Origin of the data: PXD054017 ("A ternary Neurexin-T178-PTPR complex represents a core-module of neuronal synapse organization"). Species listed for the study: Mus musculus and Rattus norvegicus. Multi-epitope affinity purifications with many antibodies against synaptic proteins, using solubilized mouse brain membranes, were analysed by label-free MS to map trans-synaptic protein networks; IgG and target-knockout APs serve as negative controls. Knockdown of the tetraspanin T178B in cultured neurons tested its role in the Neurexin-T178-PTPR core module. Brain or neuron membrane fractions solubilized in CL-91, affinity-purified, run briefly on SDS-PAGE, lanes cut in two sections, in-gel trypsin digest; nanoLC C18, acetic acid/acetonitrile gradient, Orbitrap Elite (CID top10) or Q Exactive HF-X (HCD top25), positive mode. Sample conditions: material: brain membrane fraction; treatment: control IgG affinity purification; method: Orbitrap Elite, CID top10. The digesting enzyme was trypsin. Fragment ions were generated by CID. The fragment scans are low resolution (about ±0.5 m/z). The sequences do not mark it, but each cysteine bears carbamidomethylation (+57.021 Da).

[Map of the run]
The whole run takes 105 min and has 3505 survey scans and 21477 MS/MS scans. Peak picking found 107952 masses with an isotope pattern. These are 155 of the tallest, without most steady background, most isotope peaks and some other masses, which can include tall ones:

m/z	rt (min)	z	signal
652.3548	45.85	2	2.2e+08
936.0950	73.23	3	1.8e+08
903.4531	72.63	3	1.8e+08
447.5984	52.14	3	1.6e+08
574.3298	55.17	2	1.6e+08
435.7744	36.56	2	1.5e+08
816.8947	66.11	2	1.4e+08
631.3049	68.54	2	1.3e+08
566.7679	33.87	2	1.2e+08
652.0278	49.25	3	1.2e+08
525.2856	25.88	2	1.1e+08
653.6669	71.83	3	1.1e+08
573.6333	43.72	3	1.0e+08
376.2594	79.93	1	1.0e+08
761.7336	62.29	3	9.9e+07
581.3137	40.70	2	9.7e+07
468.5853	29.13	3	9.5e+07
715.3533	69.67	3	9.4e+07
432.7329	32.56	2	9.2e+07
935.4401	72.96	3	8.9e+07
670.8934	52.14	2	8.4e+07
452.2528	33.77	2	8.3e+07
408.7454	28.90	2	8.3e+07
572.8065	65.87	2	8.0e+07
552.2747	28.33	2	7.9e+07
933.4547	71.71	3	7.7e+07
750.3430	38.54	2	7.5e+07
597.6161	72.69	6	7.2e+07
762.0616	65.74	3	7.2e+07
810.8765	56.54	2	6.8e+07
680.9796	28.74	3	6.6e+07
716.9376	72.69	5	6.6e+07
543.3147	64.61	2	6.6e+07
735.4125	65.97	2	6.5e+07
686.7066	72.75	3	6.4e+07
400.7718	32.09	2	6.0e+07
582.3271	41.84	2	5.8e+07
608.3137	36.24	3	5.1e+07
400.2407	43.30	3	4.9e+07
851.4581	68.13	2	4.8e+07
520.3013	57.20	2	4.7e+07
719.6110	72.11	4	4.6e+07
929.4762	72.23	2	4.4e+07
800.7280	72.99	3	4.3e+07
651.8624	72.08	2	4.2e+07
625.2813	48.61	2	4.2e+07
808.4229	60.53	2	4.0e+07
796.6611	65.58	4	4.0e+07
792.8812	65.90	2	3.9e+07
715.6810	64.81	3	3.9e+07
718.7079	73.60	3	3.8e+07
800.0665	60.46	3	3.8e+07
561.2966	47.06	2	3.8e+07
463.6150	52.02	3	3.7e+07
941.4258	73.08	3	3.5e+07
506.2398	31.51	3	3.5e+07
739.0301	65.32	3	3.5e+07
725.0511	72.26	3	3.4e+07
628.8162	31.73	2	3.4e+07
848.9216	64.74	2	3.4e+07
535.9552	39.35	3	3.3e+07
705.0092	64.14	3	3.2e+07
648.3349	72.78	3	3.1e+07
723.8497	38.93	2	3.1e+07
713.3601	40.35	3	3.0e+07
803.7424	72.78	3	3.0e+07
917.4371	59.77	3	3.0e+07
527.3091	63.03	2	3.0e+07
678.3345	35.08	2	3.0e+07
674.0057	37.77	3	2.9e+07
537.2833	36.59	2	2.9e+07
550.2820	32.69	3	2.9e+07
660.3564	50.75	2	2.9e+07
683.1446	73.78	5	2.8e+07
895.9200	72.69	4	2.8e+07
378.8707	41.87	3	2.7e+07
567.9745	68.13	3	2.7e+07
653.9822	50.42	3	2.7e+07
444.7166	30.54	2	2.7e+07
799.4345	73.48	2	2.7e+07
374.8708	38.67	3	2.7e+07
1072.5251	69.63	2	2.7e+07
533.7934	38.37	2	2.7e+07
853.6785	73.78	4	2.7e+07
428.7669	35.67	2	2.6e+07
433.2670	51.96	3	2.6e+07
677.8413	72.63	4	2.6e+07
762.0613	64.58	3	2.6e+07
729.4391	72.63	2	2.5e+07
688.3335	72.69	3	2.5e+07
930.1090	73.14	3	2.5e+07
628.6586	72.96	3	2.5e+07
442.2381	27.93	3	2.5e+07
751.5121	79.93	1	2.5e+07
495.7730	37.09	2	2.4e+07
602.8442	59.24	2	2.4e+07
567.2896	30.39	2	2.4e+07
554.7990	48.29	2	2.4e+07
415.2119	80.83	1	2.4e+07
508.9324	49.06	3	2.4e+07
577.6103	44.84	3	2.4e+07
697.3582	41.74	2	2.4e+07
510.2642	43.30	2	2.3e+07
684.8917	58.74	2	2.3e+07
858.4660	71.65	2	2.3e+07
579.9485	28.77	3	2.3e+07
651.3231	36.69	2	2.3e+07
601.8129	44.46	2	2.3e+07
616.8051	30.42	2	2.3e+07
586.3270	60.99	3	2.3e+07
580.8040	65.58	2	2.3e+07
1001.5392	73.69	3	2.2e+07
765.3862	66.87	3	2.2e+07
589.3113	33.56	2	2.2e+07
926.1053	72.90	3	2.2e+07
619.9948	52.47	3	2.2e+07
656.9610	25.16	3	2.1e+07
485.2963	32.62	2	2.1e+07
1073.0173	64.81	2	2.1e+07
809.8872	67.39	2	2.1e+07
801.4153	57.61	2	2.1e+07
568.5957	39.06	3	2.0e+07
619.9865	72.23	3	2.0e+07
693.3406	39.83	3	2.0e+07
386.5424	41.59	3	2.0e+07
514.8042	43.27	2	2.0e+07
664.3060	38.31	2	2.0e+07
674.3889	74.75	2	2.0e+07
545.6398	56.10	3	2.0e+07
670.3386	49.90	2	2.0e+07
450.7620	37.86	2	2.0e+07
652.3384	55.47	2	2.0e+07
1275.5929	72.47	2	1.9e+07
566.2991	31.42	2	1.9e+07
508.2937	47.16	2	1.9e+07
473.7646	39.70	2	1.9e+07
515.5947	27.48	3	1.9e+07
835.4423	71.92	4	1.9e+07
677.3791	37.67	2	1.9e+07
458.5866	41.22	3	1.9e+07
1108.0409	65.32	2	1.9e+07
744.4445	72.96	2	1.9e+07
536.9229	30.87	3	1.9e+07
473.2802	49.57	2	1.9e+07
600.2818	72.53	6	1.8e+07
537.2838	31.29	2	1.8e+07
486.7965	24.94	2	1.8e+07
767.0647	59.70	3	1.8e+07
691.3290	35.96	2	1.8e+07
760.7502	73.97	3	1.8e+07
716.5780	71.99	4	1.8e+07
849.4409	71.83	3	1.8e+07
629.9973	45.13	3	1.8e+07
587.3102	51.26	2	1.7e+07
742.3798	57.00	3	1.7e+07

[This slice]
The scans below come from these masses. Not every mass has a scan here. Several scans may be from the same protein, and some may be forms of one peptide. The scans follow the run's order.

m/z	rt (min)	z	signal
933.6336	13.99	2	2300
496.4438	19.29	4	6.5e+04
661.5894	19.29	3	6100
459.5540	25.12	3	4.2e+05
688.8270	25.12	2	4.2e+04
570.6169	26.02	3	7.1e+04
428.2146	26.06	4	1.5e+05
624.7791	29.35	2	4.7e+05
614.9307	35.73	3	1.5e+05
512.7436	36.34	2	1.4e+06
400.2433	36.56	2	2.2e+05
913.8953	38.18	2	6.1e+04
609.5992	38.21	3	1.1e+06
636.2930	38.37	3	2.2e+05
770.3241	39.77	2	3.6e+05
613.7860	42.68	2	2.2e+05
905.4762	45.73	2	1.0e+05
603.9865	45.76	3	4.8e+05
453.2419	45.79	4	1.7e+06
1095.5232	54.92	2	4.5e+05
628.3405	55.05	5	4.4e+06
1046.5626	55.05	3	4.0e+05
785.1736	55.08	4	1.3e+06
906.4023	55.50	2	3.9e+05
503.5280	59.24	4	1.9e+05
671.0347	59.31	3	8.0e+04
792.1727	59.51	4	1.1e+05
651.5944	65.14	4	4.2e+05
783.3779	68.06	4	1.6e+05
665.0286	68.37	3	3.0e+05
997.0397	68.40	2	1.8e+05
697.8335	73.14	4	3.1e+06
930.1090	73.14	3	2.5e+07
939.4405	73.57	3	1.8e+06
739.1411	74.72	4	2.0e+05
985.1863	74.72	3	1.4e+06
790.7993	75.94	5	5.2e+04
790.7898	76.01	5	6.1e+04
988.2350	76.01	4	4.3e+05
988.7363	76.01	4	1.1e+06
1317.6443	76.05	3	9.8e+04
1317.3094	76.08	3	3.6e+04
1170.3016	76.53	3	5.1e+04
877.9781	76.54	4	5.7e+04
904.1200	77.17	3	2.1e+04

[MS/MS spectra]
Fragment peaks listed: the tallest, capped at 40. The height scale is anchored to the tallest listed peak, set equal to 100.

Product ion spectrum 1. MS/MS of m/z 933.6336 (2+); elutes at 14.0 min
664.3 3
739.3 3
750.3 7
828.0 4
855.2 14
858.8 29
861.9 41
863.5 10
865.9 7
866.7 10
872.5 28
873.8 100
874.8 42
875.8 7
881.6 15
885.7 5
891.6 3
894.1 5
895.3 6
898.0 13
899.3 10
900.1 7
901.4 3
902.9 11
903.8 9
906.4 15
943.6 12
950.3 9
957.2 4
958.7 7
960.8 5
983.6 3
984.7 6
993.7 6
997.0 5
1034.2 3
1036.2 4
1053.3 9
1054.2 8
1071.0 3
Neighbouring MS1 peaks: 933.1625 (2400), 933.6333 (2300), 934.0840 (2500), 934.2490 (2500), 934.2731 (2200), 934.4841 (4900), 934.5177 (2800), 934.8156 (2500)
Ranked matches: not identified

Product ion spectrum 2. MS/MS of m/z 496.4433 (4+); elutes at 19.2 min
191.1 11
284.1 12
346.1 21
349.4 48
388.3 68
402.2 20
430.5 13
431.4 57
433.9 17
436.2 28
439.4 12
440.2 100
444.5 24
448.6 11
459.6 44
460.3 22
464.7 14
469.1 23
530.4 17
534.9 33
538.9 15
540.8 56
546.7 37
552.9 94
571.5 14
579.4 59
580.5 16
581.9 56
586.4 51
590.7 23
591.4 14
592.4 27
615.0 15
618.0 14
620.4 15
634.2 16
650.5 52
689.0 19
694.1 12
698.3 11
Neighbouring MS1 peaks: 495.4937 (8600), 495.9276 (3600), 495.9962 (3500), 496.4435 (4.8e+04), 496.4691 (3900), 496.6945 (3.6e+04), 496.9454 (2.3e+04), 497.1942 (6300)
Ranked matches:
* [-17.0265]-QPHCCHGDEYHTESSR, probability 0.99
Protein: RIMS-binding protein 2 (Rimbp2, Q80U40, Mus musculus)
Annotation: 191.1 is b2-H2O, 346.1 is b3, 349.4 is y3, 402.2 is b6++, 440.2 is y11+++ or y7++, 460.3 is y4-H2O, 469.1 is b11+++, 546.7 is y13+++, 552.9 is b9++, 579.4 is y5, 580.5 is y5 13C, 590.7 is y10++, 634.2 is b10++, 698.3 is y6-H2O

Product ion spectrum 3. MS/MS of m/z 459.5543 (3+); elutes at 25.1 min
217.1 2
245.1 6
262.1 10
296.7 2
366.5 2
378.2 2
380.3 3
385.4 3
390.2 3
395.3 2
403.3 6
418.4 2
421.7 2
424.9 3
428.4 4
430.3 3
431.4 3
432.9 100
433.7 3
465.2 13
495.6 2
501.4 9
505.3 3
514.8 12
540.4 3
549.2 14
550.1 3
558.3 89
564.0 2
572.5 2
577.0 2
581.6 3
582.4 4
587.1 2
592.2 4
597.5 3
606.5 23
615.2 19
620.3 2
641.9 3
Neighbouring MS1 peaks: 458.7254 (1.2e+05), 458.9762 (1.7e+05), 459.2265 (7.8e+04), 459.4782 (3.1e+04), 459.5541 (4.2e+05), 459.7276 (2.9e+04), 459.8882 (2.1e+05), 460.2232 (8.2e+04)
Ranked matches:
* FNSVSSYSDSRK, probability 0.99
Protein: Nitric oxide synthase 1 (Nos1, Q9Z0J4, Mus musculus)
Annotation: 262.1 is b2, 378.2 is y6++, 390.2 is y3, 421.7 is y7++, 465.2 is y8++, 505.3 is y4, 514.8 is y9++, 549.2 is y10-H2O++, 558.3 is y10++, 592.2 is y5, 615.2 is y11++

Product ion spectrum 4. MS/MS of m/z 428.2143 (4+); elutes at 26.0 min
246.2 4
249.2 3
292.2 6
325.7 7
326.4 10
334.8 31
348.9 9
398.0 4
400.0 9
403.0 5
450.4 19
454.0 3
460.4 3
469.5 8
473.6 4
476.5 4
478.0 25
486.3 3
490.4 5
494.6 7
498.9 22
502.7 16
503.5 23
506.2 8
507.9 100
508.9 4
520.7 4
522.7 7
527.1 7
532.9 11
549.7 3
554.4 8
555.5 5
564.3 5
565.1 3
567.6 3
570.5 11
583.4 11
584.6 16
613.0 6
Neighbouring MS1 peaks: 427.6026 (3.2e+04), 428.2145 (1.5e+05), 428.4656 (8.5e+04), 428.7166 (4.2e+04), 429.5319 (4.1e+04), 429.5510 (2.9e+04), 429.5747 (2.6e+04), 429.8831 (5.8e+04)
Ranked matches:
* IKDEPIDTGNHDEVK, probability 0.99
Protein: Nesprin-1 (Syne1, Q6ZWR6, Mus musculus)
Annotation: 246.2 is y2, 348.9 is b6++, 400.0 is y7++, 450.4 is y8++, 486.3 is b4, 498.9 is y9-H2O++, 507.9 is y9++, 564.3 is y10++, 583.4 is b5

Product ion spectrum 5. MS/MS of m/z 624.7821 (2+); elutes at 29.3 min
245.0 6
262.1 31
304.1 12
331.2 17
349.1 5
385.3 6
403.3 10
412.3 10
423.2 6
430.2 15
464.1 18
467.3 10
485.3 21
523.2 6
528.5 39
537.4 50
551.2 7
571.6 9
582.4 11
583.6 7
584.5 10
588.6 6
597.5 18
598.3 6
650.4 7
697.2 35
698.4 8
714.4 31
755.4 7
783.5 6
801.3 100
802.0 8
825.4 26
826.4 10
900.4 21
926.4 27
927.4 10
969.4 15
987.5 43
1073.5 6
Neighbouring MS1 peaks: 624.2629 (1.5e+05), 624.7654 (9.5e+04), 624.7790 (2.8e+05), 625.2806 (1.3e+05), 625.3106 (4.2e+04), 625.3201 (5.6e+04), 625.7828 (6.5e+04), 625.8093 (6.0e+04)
Ranked matches:
* FNSVSSYSDSR, probability 0.99
Protein: Nitric oxide synthase 1 (Nos1, Q9Z0J4, Mus musculus)
Annotation: 262.1 is b2 or y2, 331.2 is b3-H2O, 349.1 is b3, 430.2 is b4-H2O, 464.1 is y4, 485.3 is y9-H2O++, 551.2 is y10++, 697.2 is y6-NH3, 698.4 is y6-NH3 13C, 714.4 is y6, 783.5 is y7-H2O, 801.3 is y7, 900.4 is y8, 969.4 is b9-H2O or y9-H2O, 987.5 is y9

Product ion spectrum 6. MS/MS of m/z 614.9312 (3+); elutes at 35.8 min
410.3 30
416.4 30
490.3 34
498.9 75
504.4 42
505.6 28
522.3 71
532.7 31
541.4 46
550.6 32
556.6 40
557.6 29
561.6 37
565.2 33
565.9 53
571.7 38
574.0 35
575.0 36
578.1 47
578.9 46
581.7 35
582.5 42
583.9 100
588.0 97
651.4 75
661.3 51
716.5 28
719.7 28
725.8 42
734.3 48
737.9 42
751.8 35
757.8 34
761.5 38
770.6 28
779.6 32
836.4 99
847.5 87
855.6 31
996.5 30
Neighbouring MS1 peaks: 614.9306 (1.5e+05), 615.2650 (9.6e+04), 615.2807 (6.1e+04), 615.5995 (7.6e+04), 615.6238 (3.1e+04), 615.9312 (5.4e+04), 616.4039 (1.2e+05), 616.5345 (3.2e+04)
Ranked matches:
* M[+15.9949]REGDELCGQEEAFR, probability 0.99
Protein: Nitric oxide synthase 1 (Nos1, Q9Z0J4, Mus musculus)
Annotation: 490.3 is b4, 498.9 is y8++, 504.4 is b8++, 522.3 is y4, 532.7 is b9++, 651.4 is y5, 661.3 is b11++, 725.8 is b12++, 734.3 is b6, 761.5 is b13++, 770.6 is y13++, 779.6 is y6, 836.4 is y7, 847.5 is b7, 996.5 is y8

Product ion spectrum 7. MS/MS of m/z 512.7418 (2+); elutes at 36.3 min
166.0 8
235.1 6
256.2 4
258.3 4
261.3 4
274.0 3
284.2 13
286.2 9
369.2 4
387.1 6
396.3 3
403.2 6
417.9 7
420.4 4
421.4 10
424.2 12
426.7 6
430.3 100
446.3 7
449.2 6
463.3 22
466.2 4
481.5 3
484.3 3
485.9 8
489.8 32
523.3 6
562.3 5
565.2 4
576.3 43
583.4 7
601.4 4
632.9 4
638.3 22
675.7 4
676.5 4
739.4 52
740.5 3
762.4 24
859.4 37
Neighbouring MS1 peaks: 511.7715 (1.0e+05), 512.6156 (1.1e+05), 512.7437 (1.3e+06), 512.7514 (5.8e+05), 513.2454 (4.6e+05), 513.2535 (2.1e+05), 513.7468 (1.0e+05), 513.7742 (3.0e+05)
Ranked matches:
* [+27.9949]-HPWICQR, probability 0.90
Protein: Calcium/calmodulin-dependent protein kinase type II subunit delta (Camk2d, Q6PHZ2, Mus musculus)
Annotation: 166.0 is b1, 286.2 is y2-NH3, 421.4 is a3, 430.3 is y6++, 449.2 is b3, 463.3 is y3, 562.3 is b4, 576.3 is y4, 762.4 is y5, 859.4 is y6

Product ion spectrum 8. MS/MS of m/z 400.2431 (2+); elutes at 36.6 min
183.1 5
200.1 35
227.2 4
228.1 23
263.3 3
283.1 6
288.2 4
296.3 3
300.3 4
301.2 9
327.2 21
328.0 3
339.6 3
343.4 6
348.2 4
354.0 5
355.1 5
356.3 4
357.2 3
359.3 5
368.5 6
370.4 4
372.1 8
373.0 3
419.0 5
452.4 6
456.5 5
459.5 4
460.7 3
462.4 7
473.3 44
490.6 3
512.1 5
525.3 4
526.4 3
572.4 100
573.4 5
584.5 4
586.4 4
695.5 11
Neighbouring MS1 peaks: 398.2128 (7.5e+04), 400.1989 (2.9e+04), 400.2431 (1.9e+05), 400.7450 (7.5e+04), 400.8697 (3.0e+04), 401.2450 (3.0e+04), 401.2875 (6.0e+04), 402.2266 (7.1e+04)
Ranked matches:
* NLVNALR, probability 0.99
Protein: Connector enhancer of kinase suppressor of ras 2 (Cnksr2, Q80YA9, Mus musculus)
Annotation: 200.1 is a2, 228.1 is b2, 288.2 is y2, 327.2 is b3, 359.3 is y3, 473.3 is y4, 572.4 is y5, 573.4 is y5 13C

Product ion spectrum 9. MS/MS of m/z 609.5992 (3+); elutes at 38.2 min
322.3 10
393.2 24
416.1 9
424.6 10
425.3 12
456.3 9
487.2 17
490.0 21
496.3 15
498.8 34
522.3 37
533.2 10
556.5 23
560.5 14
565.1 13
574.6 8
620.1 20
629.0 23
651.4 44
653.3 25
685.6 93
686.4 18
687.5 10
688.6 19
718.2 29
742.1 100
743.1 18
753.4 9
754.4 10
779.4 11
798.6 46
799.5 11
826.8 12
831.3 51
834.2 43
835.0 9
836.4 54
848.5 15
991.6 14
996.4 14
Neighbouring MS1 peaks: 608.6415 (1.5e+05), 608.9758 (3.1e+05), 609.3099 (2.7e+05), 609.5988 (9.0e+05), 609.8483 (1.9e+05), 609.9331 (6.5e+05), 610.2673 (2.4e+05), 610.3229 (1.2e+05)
Relative to scan 6, the neutral mass is about 16.00 Da lighter. Recurring here: that scan's y4, y5, y6, y7, y8 and y8++. Shifted by that mass, divided by the ion's charge: that scan's b7 to 831.3, b8++ to 496.3, b11++ to 653.3, b13++ to 753.4.
Ranked matches:
* MREGDELCGQEEAFR, probability 0.99
Protein: Nitric oxide synthase 1 (Nos1, Q9Z0J4, Mus musculus)
Annotation: 322.3 is y2, 393.2 is y3, 416.1 is b7++, 487.2 is b8-H2O++, 496.3 is b8++, 498.8 is y8++, 522.3 is y4, 620.1 is y10++, 651.4 is y5, 653.3 is b11++, 718.2 is b6 or b12++, 753.4 is b13++, 779.4 is y6, 826.8 is b14++, 831.3 is b7, 836.4 is y7, 848.5 is y14++, 991.6 is b8, 996.4 is y8

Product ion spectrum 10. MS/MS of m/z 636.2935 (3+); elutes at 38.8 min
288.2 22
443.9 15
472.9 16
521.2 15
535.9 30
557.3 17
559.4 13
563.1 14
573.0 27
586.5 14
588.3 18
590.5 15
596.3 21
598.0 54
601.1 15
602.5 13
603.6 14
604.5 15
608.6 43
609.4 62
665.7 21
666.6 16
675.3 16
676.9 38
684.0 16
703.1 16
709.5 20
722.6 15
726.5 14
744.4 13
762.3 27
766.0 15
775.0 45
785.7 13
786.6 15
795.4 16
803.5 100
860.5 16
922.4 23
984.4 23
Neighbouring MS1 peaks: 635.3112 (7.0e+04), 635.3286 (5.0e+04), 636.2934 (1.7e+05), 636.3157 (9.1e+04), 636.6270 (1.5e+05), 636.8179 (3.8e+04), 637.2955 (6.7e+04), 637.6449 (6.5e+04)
Ranked matches:
* DGEGPVHHGVCSSWLNR, probability 0.99
Protein: Nitric oxide synthase 1 (Nos1, Q9Z0J4, Mus musculus)
Annotation: 443.9 is b9++, 535.9 is y14+++, 588.3 is y4, 598.0 is y16+++, 608.6 is y10++, 675.3 is y5, 676.9 is y11++, 726.5 is y12++, 744.4 is b14-H2O++ or y6-H2O, 762.3 is y6, 775.0 is y13++, 803.5 is y14++, 922.4 is y7

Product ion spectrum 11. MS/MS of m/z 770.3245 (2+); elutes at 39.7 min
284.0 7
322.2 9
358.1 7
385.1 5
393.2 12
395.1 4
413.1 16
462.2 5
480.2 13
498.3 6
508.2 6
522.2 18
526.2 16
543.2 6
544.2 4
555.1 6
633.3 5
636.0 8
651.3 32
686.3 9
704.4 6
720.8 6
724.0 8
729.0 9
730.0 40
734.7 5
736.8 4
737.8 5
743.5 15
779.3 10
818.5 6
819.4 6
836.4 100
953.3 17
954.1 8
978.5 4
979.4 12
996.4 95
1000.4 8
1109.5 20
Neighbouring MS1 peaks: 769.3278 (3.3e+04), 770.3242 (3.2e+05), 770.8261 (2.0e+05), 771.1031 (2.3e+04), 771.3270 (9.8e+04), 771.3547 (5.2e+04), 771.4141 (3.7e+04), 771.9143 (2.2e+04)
Against scan 9, this peptide measures about 287.14 Da lighter. The peaks in common include scan 9's y2, y3, y4, y5, y6, y7 and y8. Moved by the same mass: scan 9's b7 to 544.2 (b5 here), b8 to 704.4 (b6 here).
Ranked matches:
* EGDELCGQEEAFR, probability 0.99
Protein: Nitric oxide synthase 1 (Nos1, Q9Z0J4, Mus musculus)
Annotation: 284.0 is b3-H2O, 322.2 is y2, 393.2 is y3, 413.1 is b4-H2O, 522.2 is y4, 526.2 is b5-H2O, 544.2 is b5, 633.3 is y5-H2O, 651.3 is y5, 686.3 is b6-H2O, 704.4 is b6, 779.3 is y6, 836.4 is y7, 978.5 is y8-H2O, 979.4 is y8-NH3, 996.4 is y8, 1000.4 is b9-H2O, 1109.5 is y9

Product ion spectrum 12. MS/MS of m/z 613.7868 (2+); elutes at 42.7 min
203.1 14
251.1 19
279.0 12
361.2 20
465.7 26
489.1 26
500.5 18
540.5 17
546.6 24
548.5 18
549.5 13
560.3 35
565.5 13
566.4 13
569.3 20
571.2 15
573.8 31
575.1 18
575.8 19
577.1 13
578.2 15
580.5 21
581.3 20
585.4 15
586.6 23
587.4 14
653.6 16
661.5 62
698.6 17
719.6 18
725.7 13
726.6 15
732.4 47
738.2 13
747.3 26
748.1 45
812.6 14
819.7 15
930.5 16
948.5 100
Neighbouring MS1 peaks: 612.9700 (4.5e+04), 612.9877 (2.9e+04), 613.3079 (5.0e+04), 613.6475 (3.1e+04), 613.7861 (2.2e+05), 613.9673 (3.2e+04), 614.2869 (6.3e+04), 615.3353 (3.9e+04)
Ranked matches:
* FMSEATAQWR, probability 0.99
Protein: Nesprin-1 (Syne1, Q6ZWR6, Mus musculus)
Annotation: 251.1 is a2, 279.0 is b2, 361.2 is y2, 489.1 is y3, 540.5 is y9++, 560.3 is y4, 661.5 is y5, 732.4 is y6, 930.5 is y8-H2O, 948.5 is y8

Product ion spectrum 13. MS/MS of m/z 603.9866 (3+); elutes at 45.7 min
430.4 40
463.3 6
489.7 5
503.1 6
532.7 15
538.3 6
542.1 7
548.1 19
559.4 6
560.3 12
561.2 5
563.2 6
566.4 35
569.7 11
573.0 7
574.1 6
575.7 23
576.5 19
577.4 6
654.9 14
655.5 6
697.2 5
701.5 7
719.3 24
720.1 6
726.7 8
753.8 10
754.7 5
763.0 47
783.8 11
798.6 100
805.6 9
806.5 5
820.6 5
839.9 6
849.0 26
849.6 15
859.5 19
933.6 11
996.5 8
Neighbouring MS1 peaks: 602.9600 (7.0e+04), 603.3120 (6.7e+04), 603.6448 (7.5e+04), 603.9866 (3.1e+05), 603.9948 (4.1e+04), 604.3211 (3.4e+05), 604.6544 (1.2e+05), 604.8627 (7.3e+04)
Compared with scan 7, the neutral mass is about 785.47 Da heavier. Recurring here: that scan's y3, y6 and y6++.
Ranked matches:
* ITASEALKHPWICQR, probability 0.99
Protein: Calcium/calmodulin-dependent protein kinase type II subunit delta (Camk2d, Q6PHZ2, Mus musculus)
Annotation: 430.4 is y6++, 463.3 is y3, 532.7 is y13+++, 559.4 is y4-NH3, 566.4 is y14+++, 654.9 is y10++, 719.3 is y11++, 763.0 is y12++, 798.6 is y13++, 849.0 is y14++, 859.5 is y6, 933.6 is b9-H2O, 996.5 is y7

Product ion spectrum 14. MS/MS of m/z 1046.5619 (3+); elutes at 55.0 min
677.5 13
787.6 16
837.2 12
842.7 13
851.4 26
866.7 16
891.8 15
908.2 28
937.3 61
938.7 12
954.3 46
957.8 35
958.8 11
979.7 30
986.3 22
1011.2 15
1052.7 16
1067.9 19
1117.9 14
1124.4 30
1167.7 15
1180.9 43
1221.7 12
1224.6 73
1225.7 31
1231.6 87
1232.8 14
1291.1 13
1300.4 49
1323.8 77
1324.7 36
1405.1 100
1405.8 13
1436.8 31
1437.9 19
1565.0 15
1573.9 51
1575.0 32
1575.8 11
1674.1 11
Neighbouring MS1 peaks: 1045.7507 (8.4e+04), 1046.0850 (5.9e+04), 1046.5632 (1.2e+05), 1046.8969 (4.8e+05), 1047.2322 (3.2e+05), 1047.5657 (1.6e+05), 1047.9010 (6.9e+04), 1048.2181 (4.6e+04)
Ranked matches:
* SNKPIHTIILNPHVHLVGDDAACIAYIR, probability 0.99
Protein: Calcium/calmodulin-dependent protein kinase type II subunit delta (Camk2d, Q6PHZ2, Mus musculus)
Annotation: 677.5 is b6, 787.6 is y14++ or y21+++, 837.2 is y15++, 842.7 is b15-H2O++, 851.4 is b15++, 866.7 is y7, 908.2 is b16++, 937.3 is y25+++, 954.3 is y17++, 957.8 is b17++, 979.7 is y26+++, 986.3 is b18++, 1011.2 is y18++, 1052.7 is y9, 1067.9 is y19++, 1117.9 is b10, 1124.4 is y20++, 1167.7 is y10, 1180.9 is y21++, 1224.6 is y11, 1225.7 is y11 13C, 1231.6 is y22++, 1323.8 is y12, 1324.7 is y12 13C, 1405.1 is y25++, 1436.8 is y13, 1437.9 is y13 13C, 1565.0 is b14, 1573.9 is y14, 1575.0 is y14 13C

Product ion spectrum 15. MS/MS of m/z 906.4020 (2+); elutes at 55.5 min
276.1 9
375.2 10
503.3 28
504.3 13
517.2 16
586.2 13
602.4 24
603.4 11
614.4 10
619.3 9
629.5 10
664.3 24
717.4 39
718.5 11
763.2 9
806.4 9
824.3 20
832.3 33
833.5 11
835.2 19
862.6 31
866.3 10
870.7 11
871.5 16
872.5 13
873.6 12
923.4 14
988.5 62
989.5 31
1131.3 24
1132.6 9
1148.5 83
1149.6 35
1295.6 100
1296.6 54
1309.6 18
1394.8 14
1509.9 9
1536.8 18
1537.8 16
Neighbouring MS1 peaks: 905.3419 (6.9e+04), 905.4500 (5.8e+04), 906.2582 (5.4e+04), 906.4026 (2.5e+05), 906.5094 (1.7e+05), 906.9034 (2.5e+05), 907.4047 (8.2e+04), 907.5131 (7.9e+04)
Ranked matches:
* AACDVFCVGDDVNIEK, probability 0.99
Protein: Nitric oxide synthase 1 (Nos1, Q9Z0J4, Mus musculus)
Annotation: 276.1 is y2, 503.3 is y4, 517.2 is b5, 602.4 is y5, 603.4 is y5 13C, 664.3 is b6, 717.4 is y6, 718.5 is y6 13C, 806.4 is b7-H2O, 824.3 is b7, 832.3 is y7, 833.5 is y7 13C, 871.5 is y8-H2O, 923.4 is b8, 988.5 is y9, 989.5 is y9 13C, 1148.5 is y10, 1149.6 is y10 13C, 1295.6 is y11, 1296.6 is y11 13C, 1309.6 is b12, 1394.8 is y12, 1509.9 is y13, 1536.8 is b14, 1537.8 is b14 13C

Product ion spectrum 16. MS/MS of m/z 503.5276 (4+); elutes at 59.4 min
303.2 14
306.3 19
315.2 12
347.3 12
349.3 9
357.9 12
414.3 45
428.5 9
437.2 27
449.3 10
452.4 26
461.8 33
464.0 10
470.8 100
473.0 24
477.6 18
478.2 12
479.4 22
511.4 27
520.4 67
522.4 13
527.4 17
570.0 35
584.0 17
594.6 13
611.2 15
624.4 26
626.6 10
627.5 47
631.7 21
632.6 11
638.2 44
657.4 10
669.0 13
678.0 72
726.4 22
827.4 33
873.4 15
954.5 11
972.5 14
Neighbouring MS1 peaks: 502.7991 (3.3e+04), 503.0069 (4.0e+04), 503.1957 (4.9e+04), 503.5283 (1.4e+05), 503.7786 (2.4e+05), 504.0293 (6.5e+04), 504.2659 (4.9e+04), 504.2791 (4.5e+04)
Ranked matches:
* VKNWETDVVLTDTLHLK, probability 0.99
Protein: Nitric oxide synthase 1 (Nos1, Q9Z0J4, Mus musculus)
Annotation: 306.3 is y5++, 414.3 is y7++, 437.2 is b7++, 470.8 is y8++, 520.4 is y9++, 527.4 is b9-H2O++, 570.0 is y10++, 584.0 is b10-H2O++, 611.2 is y5, 627.5 is y11++, 638.2 is y16+++, 657.4 is b5, 669.0 is y12-H2O++, 678.0 is y12++, 726.4 is y6, 827.4 is y7, 873.4 is b7, 972.5 is b8

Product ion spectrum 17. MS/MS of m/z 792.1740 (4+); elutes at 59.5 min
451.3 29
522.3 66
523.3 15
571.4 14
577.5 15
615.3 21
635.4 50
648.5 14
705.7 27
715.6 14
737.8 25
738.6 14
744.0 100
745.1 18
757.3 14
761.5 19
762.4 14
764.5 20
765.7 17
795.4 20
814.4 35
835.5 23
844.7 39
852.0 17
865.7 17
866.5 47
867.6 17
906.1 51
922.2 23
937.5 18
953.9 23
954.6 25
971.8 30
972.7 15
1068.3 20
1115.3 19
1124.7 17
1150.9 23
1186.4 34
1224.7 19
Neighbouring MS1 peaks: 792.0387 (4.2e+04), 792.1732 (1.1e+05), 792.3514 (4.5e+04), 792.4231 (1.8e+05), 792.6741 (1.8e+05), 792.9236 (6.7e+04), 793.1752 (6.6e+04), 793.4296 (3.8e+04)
Ranked matches:
* S[+27.9949]NKPIHTIILNPHVHLVGDDAACIAYIR, probability 0.10
* [+27.9949]-SNKPIHTIILNPHVHLVGDDAACIAYIR, probability 0.10
* SNKPIHT[+27.9949]IILNPHVHLVGDDAACIAYIR, probability 0.10
The doubt is over which residue is modified.
Protein: Calcium/calmodulin-dependent protein kinase type II subunit delta (Camk2d, Q6PHZ2, Mus musculus), if the peptide is right
Annotation, assuming the first: 451.3 is y3, 522.3 is y4, 523.3 is y4 13C, 577.5 is b15+++, 615.3 is b16+++, 635.4 is y5, 744.0 is b20+++, 795.4 is y6, 844.7 is b23+++, 865.7 is b15++, 866.5 is y7, 867.6 is y7 13C, 922.2 is b16++, 937.5 is y8, 953.9 is y17++, 971.8 is b17++, 1115.3 is b20++ or y20-H2O++, 1150.9 is b21++, 1186.4 is b22++, 1224.7 is y11

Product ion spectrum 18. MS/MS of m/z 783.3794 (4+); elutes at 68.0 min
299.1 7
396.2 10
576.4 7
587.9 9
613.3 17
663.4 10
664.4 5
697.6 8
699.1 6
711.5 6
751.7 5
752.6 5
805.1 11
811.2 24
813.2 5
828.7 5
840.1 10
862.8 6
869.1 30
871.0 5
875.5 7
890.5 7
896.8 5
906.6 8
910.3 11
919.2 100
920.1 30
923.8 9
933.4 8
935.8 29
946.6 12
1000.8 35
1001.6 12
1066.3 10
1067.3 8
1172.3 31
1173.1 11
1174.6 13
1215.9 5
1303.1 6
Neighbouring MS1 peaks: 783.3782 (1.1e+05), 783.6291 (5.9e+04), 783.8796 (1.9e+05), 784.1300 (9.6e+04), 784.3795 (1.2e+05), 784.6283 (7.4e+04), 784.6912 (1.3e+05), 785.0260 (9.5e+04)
Ranked matches:
* YYSISSSPDMYPDEVHLTVAIVSYHTR, probability 0.99
Protein: Nitric oxide synthase 1 (Nos1, Q9Z0J4, Mus musculus)
Annotation: 299.1 is a2, 396.2 is b3-H2O or y3-NH3, 576.4 is y4, 613.3 is y16+++, 663.4 is y5, 664.4 is y5 13C, 699.1 is y12++, 711.5 is y18+++, 811.2 is y21+++, 813.2 is y14++, 840.1 is y22+++, 869.1 is y23+++, 871.0 is y15++, 875.5 is y7, 906.6 is y24+++, 910.3 is y16-H2O++, 919.2 is y16++, 935.8 is y25+++, 946.6 is y8, 1000.8 is y17++, 1066.3 is y18++, 1172.3 is y20++, 1215.9 is y21++, 1303.1 is y23++

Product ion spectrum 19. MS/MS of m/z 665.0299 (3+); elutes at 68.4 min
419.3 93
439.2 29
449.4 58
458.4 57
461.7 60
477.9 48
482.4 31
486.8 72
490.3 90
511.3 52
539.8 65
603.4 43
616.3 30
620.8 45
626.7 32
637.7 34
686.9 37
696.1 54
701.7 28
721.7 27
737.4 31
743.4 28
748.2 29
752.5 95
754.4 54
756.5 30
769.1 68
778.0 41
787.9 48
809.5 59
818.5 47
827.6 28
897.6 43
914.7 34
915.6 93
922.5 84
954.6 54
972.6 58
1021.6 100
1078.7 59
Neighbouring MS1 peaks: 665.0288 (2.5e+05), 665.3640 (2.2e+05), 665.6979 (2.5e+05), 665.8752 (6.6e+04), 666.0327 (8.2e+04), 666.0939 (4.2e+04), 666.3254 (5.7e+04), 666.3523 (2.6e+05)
Ranked matches:
* NPQVPCILVGPGTGIAPFR, probability 0.99
Protein: Nitric oxide synthase 1 (Nos1, Q9Z0J4, Mus musculus)
Annotation: 419.3 is y3, 439.2 is b4, 458.4 is y9++, 486.8 is y10++, 490.3 is y4, 511.3 is b9++, 539.8 is b10++, 603.4 is y5, 696.1 is b14++, 743.4 is y7-H2O or b15-H2O++, 752.5 is b15++, 778.0 is y15++, 787.9 is b16++, 809.5 is b7, 818.5 is y8, 827.6 is y16++ or b17-H2O++, 915.6 is y9, 922.5 is b8, 972.6 is y10, 1021.6 is b9

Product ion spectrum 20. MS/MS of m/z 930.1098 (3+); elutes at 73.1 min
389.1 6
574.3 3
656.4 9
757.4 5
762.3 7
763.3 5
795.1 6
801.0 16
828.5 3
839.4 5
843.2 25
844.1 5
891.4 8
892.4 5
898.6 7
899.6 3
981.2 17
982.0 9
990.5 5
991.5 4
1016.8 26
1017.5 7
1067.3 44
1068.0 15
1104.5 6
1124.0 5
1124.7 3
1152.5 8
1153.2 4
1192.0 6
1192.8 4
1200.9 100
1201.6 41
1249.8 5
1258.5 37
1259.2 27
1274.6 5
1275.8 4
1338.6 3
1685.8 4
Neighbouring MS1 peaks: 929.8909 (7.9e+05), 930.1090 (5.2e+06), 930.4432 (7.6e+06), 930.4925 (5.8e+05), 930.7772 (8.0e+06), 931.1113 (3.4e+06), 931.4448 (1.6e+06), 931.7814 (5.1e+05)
Ranked matches:
* ICDPGLTAFEPEALGNLVEGMDFHR, probability 0.99
Protein: Calcium/calmodulin-dependent protein kinase type II subunit delta (Camk2d, Q6PHZ2, Mus musculus)
Annotation: 389.1 is b3, 574.3 is y4, 656.4 is b6, 757.4 is b7, 762.3 is y6, 763.3 is y6 13C, 801.0 is y22+++, 828.5 is b8, 843.2 is y15++, 891.4 is y7, 892.4 is y7 13C, 898.6 is y16-H2O++, 981.2 is y17++, 990.5 is y8, 991.5 is y8 13C, 1016.8 is y18++, 1067.3 is y19++, 1104.5 is b10, 1200.9 is y22++, 1201.6 is b11, 1258.5 is y23++, 1274.6 is y11, 1275.8 is y11 13C, 1685.8 is b16

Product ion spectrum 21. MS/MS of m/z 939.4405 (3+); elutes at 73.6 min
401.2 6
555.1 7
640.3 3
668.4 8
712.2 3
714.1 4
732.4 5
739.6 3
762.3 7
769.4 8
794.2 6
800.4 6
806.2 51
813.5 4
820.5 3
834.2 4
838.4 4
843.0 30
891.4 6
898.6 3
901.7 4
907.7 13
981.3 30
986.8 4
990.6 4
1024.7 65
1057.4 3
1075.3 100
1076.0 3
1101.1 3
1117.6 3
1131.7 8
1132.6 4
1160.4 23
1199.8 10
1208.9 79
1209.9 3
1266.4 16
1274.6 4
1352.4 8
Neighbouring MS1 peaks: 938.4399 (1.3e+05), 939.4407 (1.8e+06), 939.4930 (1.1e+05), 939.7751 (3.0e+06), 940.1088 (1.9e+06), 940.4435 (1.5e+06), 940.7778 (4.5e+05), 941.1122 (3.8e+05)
Ranked matches:
* ICDPGLT[+27.9949]AFEPEALGNLVEGMDFHR, probability 0.20
* [+27.9949]-ICDPGLTAFEPEALGNLVEGMDFHR, probability 0.15
The doubt is over which residue is modified.
Protein: Calcium/calmodulin-dependent protein kinase type II subunit delta (Camk2d, Q6PHZ2, Mus musculus), if the peptide is right
Annotation, assuming the first: 762.3 is y6, 800.4 is b15++, 838.4 is b8-H2O, 843.0 is y15++, 891.4 is y7, 898.6 is y16-H2O++, 907.7 is y16++, 981.3 is y17++, 990.6 is y8, 1274.6 is y11, 1352.4 is y24++

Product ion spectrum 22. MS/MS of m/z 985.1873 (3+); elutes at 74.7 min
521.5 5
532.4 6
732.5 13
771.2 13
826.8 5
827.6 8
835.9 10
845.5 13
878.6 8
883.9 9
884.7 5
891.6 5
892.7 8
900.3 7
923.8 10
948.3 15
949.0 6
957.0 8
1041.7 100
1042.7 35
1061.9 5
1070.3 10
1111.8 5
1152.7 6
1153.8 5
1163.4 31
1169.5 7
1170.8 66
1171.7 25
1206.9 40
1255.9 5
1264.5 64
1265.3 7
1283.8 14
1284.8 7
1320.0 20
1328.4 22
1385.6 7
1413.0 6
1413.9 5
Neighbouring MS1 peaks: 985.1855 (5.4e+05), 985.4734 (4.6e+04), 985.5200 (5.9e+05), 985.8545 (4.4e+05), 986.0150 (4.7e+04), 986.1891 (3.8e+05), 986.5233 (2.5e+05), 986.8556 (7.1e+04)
Ranked matches:
* ANLQDSGEQDELLKEIEPVLSILTGGGK, probability 0.99
Protein: Nitric oxide synthase 1 (Nos1, Q9Z0J4, Mus musculus)
Annotation: 521.5 is y11++, 532.4 is y6, 732.5 is y8, 771.2 is y15++, 827.6 is y16++, 835.9 is b15++, 845.5 is y9, 892.7 is b16++, 923.8 is y26+++, 957.0 is b17++, 1041.7 is y11, 1042.7 is y11 13C, 1070.3 is y20++, 1111.8 is b20++, 1152.7 is y12-H2O, 1153.8 is y12-H2O 13C, 1163.4 is y22++, 1169.5 is b11-H2O, 1170.8 is y12, 1171.7 is y12 13C, 1206.9 is y23++, 1264.5 is y24++, 1283.8 is y13, 1284.8 is y13 13C, 1328.4 is y25++, 1413.0 is y14, 1413.9 is y14 13C

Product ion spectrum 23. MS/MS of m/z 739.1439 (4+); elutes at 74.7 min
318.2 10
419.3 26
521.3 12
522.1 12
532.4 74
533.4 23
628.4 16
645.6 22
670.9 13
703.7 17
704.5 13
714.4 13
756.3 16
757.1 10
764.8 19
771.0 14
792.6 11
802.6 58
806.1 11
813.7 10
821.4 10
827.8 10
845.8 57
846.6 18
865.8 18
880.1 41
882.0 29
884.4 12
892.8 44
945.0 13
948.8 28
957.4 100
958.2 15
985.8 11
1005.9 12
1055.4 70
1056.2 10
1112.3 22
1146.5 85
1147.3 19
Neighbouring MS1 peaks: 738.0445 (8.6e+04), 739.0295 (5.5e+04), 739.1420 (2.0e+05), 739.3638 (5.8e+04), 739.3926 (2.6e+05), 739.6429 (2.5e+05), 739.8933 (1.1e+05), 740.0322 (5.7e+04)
Same neutral mass as scan 22, at another charge and at about the same time. The peaks in common include scan 22's b16++, b17++, y6, y9, y15++ and y16++.
Ranked matches:
* ANLQDSGEQDELLKEIEPVLSILTGGGK, probability 0.99
Protein: Nitric oxide synthase 1 (Nos1, Q9Z0J4, Mus musculus)
Annotation: 318.2 is y4, 419.3 is y5, 532.4 is y6, 533.4 is y6 13C, 628.4 is y7-NH3, 645.6 is y7, 771.0 is y15++, 827.8 is y16++, 845.8 is y9, 846.6 is y9 13C, 884.4 is y17++, 892.8 is b16++, 948.8 is y18++, 957.4 is b17++, 1005.9 is b18++, 1055.4 is b19++, 1146.5 is b21-H2O++

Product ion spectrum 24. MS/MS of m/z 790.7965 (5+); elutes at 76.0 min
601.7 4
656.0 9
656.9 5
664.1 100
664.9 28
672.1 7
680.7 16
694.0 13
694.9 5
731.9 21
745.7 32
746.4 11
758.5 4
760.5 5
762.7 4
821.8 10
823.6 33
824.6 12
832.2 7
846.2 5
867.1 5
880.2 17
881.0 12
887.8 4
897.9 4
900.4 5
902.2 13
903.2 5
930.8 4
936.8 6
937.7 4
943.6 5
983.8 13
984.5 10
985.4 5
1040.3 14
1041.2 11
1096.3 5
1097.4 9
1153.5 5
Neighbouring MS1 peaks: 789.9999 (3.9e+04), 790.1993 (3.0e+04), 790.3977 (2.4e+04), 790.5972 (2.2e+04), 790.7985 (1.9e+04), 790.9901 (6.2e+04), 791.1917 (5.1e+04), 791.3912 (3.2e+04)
Ranked matches:
* DPYGKPVDMWACGVILYILLVGYPPFWDEDQHR, probability 0.80
Protein: Calcium/calmodulin-dependent protein kinase type II subunit delta (Camk2d, Q6PHZ2, Mus musculus), if the peptide is right
Annotation: 664.1 is y10++, 745.7 is y11++, 823.6 is y13++, 880.2 is y14++, 902.2 is b16++, 983.8 is b17++, 1040.3 is b18++

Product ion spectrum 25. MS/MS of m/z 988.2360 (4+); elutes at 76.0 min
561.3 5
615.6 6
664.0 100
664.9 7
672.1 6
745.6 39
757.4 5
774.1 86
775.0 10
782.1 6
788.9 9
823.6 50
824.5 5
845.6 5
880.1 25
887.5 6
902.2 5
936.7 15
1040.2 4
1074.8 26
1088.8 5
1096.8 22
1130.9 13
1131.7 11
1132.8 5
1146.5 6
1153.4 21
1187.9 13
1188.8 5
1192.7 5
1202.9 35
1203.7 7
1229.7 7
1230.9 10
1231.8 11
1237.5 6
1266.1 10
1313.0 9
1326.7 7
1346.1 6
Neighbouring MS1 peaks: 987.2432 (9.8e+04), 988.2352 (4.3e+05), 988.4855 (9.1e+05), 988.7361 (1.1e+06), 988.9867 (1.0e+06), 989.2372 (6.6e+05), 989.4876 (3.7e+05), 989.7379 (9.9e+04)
Ranked matches:
* DPYGKPVDMWACGVILYILLVGYPPFWDEDQHR, probability 0.99
Protein: Calcium/calmodulin-dependent protein kinase type II subunit delta (Camk2d, Q6PHZ2, Mus musculus)
Annotation: 561.3 is b5, 664.0 is y10++, 745.6 is y11++, 757.4 is b7, 774.1 is y12++, 788.9 is b14++, 823.6 is y13++, 845.6 is b15++, 880.1 is y14++, 902.2 is b16++, 936.7 is y15++, 1040.2 is b18++, 1074.8 is y17++, 1096.8 is b19++, 1130.9 is y18++ or y28+++, 1153.4 is b20++, 1187.9 is y19++, 1202.9 is b21++, 1229.7 is y9, 1230.9 is b22++, 1266.1 is y21++, 1313.0 is b23++, 1326.7 is y10

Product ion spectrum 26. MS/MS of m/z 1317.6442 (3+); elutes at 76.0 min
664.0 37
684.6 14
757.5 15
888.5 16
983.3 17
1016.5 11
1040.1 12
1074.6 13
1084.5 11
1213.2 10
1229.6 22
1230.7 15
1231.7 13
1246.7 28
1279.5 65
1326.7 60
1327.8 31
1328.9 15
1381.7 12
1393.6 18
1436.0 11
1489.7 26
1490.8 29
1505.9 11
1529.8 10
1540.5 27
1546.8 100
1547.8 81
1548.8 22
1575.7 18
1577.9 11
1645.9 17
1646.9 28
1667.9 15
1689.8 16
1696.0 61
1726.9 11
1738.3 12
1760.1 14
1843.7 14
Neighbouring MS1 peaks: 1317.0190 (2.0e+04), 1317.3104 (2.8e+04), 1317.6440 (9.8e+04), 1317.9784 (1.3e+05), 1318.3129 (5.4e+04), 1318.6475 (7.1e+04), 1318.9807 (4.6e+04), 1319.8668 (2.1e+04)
Ranked matches:
* DPYGKPVDMWACGVILYILLVGYPPFWDEDQHR with an M+1 precursor, probability 0.85
Protein: Calcium/calmodulin-dependent protein kinase type II subunit delta (Camk2d, Q6PHZ2, Mus musculus)
Annotation: 664.0 is y10++, 757.5 is b7, 983.3 is y24+++ or b17++, 1040.1 is b18++, 1074.6 is y17++, 1229.6 is y9, 1230.7 is y9 13C, 1246.7 is y31+++, 1326.7 is y10, 1327.8 is y10 13C, 1489.7 is y11, 1490.8 is y11 13C, 1546.8 is y12, 1547.8 is y12 13C, 1645.9 is y13, 1646.9 is y27++

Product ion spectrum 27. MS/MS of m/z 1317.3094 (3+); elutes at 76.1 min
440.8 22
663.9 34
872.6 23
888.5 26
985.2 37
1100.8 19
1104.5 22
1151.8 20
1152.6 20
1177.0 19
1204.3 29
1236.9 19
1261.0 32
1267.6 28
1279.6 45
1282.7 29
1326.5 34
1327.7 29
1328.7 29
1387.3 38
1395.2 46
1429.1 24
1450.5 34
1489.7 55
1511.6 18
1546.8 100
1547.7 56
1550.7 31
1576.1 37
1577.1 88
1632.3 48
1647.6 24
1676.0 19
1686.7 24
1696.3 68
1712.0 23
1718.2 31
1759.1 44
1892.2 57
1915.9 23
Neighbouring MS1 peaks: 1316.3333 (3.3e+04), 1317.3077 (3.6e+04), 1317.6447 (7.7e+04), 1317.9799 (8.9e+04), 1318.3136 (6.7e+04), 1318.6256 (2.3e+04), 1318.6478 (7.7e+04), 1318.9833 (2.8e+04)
Ranked matches:
* DPYGKPVDMWACGVILYILLVGYPPFWDEDQHR, probability 0.90
Protein: Calcium/calmodulin-dependent protein kinase type II subunit delta (Camk2d, Q6PHZ2, Mus musculus)
Annotation: 663.9 is y10++, 872.6 is b8, 985.2 is y7, 1326.5 is y10, 1327.7 is y10 13C, 1489.7 is y11, 1546.8 is y12, 1547.7 is y12 13C, 1686.7 is y28-H2O++ or y28-NH3++, 1759.1 is y14

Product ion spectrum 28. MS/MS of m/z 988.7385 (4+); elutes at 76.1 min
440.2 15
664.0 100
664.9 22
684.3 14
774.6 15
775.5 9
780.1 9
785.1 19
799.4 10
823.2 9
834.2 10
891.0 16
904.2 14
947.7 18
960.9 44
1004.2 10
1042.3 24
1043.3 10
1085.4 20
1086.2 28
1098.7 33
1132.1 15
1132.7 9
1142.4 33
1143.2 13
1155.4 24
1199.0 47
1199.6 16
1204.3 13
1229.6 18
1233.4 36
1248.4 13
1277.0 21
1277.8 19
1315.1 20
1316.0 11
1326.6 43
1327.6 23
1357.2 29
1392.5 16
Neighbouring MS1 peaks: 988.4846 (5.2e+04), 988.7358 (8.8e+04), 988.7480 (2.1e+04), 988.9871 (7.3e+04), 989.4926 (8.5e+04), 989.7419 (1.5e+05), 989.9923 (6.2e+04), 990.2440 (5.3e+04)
Ranked matches:
* DPYGKPVDMWACGVILYILLVGYPPFWDEDQHR with an M+2 precursor, probability 0.60
Protein: Calcium/calmodulin-dependent protein kinase type II subunit delta (Camk2d, Q6PHZ2, Mus musculus), if the peptide is right
Annotation: 440.2 is y3, 664.0 is y10++, 684.3 is y5, 799.4 is y6, 1132.7 is y8, 1229.6 is y9, 1326.6 is y10, 1327.6 is y10 13C

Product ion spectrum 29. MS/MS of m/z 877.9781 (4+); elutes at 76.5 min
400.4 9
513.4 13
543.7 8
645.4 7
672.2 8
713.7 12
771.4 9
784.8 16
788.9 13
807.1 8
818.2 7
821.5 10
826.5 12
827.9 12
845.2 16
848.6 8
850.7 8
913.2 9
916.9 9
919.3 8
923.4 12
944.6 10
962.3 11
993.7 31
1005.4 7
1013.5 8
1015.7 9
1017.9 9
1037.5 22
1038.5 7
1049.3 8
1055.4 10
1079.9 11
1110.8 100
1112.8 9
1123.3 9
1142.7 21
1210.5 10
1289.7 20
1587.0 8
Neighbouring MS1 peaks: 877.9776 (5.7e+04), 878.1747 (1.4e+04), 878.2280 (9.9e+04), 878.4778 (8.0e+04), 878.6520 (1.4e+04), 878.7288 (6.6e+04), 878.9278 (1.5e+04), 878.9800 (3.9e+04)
Ranked matches:
* NPTMVEVLEEFPSIQMPATLLLTQLSLLQPR, probability 0.90
Protein: Nitric oxide synthase 1 (Nos1, Q9Z0J4, Mus musculus)
Annotation: 400.4 is y3, 513.4 is y4, 645.4 is b11++, 713.7 is y6, 771.4 is b7, 826.5 is y7, 923.4 is b16++, 962.3 is y17++, 1013.5 is b9, 1049.3 is b19-H2O++, 1110.8 is y20++, 1142.7 is b10, 1289.7 is b11, 1587.0 is b14

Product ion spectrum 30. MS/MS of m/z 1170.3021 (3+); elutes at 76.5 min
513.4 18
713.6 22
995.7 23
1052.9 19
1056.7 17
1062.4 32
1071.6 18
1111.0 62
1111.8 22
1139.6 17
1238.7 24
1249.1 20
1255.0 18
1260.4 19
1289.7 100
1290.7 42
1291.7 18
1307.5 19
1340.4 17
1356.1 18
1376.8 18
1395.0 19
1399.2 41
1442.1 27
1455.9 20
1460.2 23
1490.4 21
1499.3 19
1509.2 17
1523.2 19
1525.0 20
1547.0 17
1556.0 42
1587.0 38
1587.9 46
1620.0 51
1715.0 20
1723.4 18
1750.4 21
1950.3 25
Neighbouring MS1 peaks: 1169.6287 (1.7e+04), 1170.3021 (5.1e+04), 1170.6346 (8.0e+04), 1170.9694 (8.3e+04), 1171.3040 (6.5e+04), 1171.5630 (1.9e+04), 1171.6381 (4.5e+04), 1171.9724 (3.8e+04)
The same neutral mass as scan 29, at another charge and at about the same time. Shared peaks include that scan's b11, b14, y4, y6 and y20++.
Ranked matches:
* NPTMVEVLEEFPSIQMPATLLLTQLSLLQPR, probability 0.90
Protein: Nitric oxide synthase 1 (Nos1, Q9Z0J4, Mus musculus)
Annotation: 513.4 is y4, 713.6 is y6, 1062.4 is y19++, 1111.0 is y20++, 1249.1 is y22++, 1289.7 is b11, 1290.7 is b11 13C, 1395.0 is y12, 1587.0 is b14, 1587.9 is b14 13C, 1715.0 is b15

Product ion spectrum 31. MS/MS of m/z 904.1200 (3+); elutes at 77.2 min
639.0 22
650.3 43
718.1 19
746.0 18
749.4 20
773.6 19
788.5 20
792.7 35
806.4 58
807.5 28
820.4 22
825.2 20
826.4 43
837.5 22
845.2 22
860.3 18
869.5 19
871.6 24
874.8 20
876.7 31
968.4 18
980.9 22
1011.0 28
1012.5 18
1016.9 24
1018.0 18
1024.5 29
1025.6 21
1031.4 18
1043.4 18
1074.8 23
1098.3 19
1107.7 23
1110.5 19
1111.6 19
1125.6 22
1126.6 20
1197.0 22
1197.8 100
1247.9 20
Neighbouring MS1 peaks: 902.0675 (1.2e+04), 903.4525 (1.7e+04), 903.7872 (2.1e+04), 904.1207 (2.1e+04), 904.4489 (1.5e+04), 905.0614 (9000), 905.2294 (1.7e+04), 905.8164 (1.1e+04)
Ranked matches: no reliable match

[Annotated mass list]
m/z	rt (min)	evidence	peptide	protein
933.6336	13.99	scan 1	unknown	-
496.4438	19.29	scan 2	[-17.0265]-QPHCCHGDEYHTESSR	Rimbp2
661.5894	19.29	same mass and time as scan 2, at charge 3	[-17.0265]-QPHCCHGDEYHTESSR	Rimbp2
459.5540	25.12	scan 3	FNSVSSYSDSRK	Nos1
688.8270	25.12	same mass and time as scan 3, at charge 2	FNSVSSYSDSRK	Nos1
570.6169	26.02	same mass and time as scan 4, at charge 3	IKDEPIDTGNHDEVK	Syne1
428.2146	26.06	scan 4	IKDEPIDTGNHDEVK	Syne1
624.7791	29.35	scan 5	FNSVSSYSDSR	Nos1
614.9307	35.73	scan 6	M[+15.9949]REGDELCGQEEAFR	Nos1
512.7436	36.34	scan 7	[+27.9949]-HPWICQR	Camk2d
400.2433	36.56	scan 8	NLVNALR	Cnksr2
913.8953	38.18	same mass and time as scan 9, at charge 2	MREGDELCGQEEAFR	Nos1
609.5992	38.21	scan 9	MREGDELCGQEEAFR	Nos1
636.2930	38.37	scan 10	DGEGPVHHGVCSSWLNR	Nos1
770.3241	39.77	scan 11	EGDELCGQEEAFR	Nos1
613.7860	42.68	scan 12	FMSEATAQWR	Syne1
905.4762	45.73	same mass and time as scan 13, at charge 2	ITASEALKHPWICQR	Camk2d
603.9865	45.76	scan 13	ITASEALKHPWICQR	Camk2d
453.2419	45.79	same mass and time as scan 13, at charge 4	ITASEALKHPWICQR	Camk2d
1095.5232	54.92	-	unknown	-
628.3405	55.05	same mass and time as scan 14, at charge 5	SNKPIHTIILNPHVHLVGDDAACIAYIR	Camk2d
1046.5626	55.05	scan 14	SNKPIHTIILNPHVHLVGDDAACIAYIR	Camk2d
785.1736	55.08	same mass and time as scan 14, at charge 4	SNKPIHTIILNPHVHLVGDDAACIAYIR	Camk2d
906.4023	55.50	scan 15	AACDVFCVGDDVNIEK	Nos1
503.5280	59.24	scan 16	VKNWETDVVLTDTLHLK	Nos1
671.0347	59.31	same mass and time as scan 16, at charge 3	VKNWETDVVLTDTLHLK	Nos1
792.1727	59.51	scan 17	S[+27.9949]NKPIHTIILNPHVHLVGDDAACIAYIR (only a guess)	Camk2d, if the peptide is right
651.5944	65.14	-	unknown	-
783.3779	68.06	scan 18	YYSISSSPDMYPDEVHLTVAIVSYHTR	Nos1
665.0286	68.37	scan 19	NPQVPCILVGPGTGIAPFR	Nos1
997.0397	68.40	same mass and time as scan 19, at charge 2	NPQVPCILVGPGTGIAPFR	Nos1
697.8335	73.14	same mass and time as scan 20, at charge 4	ICDPGLTAFEPEALGNLVEGMDFHR	Camk2d
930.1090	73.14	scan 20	ICDPGLTAFEPEALGNLVEGMDFHR	Camk2d
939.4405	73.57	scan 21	ICDPGLT[+27.9949]AFEPEALGNLVEGMDFHR (only a guess)	Camk2d, if the peptide is right
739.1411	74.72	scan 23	ANLQDSGEQDELLKEIEPVLSILTGGGK	Nos1
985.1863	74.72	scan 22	ANLQDSGEQDELLKEIEPVLSILTGGGK	Nos1
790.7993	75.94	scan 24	DPYGKPVDMWACGVILYILLVGYPPFWDEDQHR (uncertain)	Camk2d, if the peptide is right
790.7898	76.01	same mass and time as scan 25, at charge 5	DPYGKPVDMWACGVILYILLVGYPPFWDEDQHR	Camk2d
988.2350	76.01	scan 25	DPYGKPVDMWACGVILYILLVGYPPFWDEDQHR	Camk2d
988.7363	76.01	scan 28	DPYGKPVDMWACGVILYILLVGYPPFWDEDQHR with an M+2 precursor (uncertain)	Camk2d, if the peptide is right
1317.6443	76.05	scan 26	DPYGKPVDMWACGVILYILLVGYPPFWDEDQHR with an M+1 precursor	Camk2d
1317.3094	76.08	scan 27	DPYGKPVDMWACGVILYILLVGYPPFWDEDQHR	Camk2d
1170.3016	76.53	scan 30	NPTMVEVLEEFPSIQMPATLLLTQLSLLQPR	Nos1
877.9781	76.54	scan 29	NPTMVEVLEEFPSIQMPATLLLTQLSLLQPR	Nos1
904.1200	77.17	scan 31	unknown	-

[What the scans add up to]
- Scans 3, 5, 6, 9, 10, 11, 15, 16, 18, 19, 22, 23, 29 and 30: 11 peptides of Nitric oxide synthase 1 (Nos1, Q9Z0J4, Mus musculus). These scans cover residues 189-216, 303-319, 845-856, 914-928, 937-952, 1143-1217 and 1239-1257 of its 1429 residues.
- Scans 4 and 12: 2 peptides of Nesprin-1 (Syne1, Q6ZWR6, Mus musculus). These scans cover residues 586-595 and 1150-1164 of its 8799 residues.
- Scans 7, 13, 14, 20, 25, 26 and 27: 5 peptides of Calcium/calmodulin-dependent protein kinase type II subunit delta (Camk2d, Q6PHZ2, Mus musculus). These scans cover residues 189-221, 261-275, 372-396 and 406-433 of its 499 residues. Scans 17, 21, 24 and 28 may belong here too.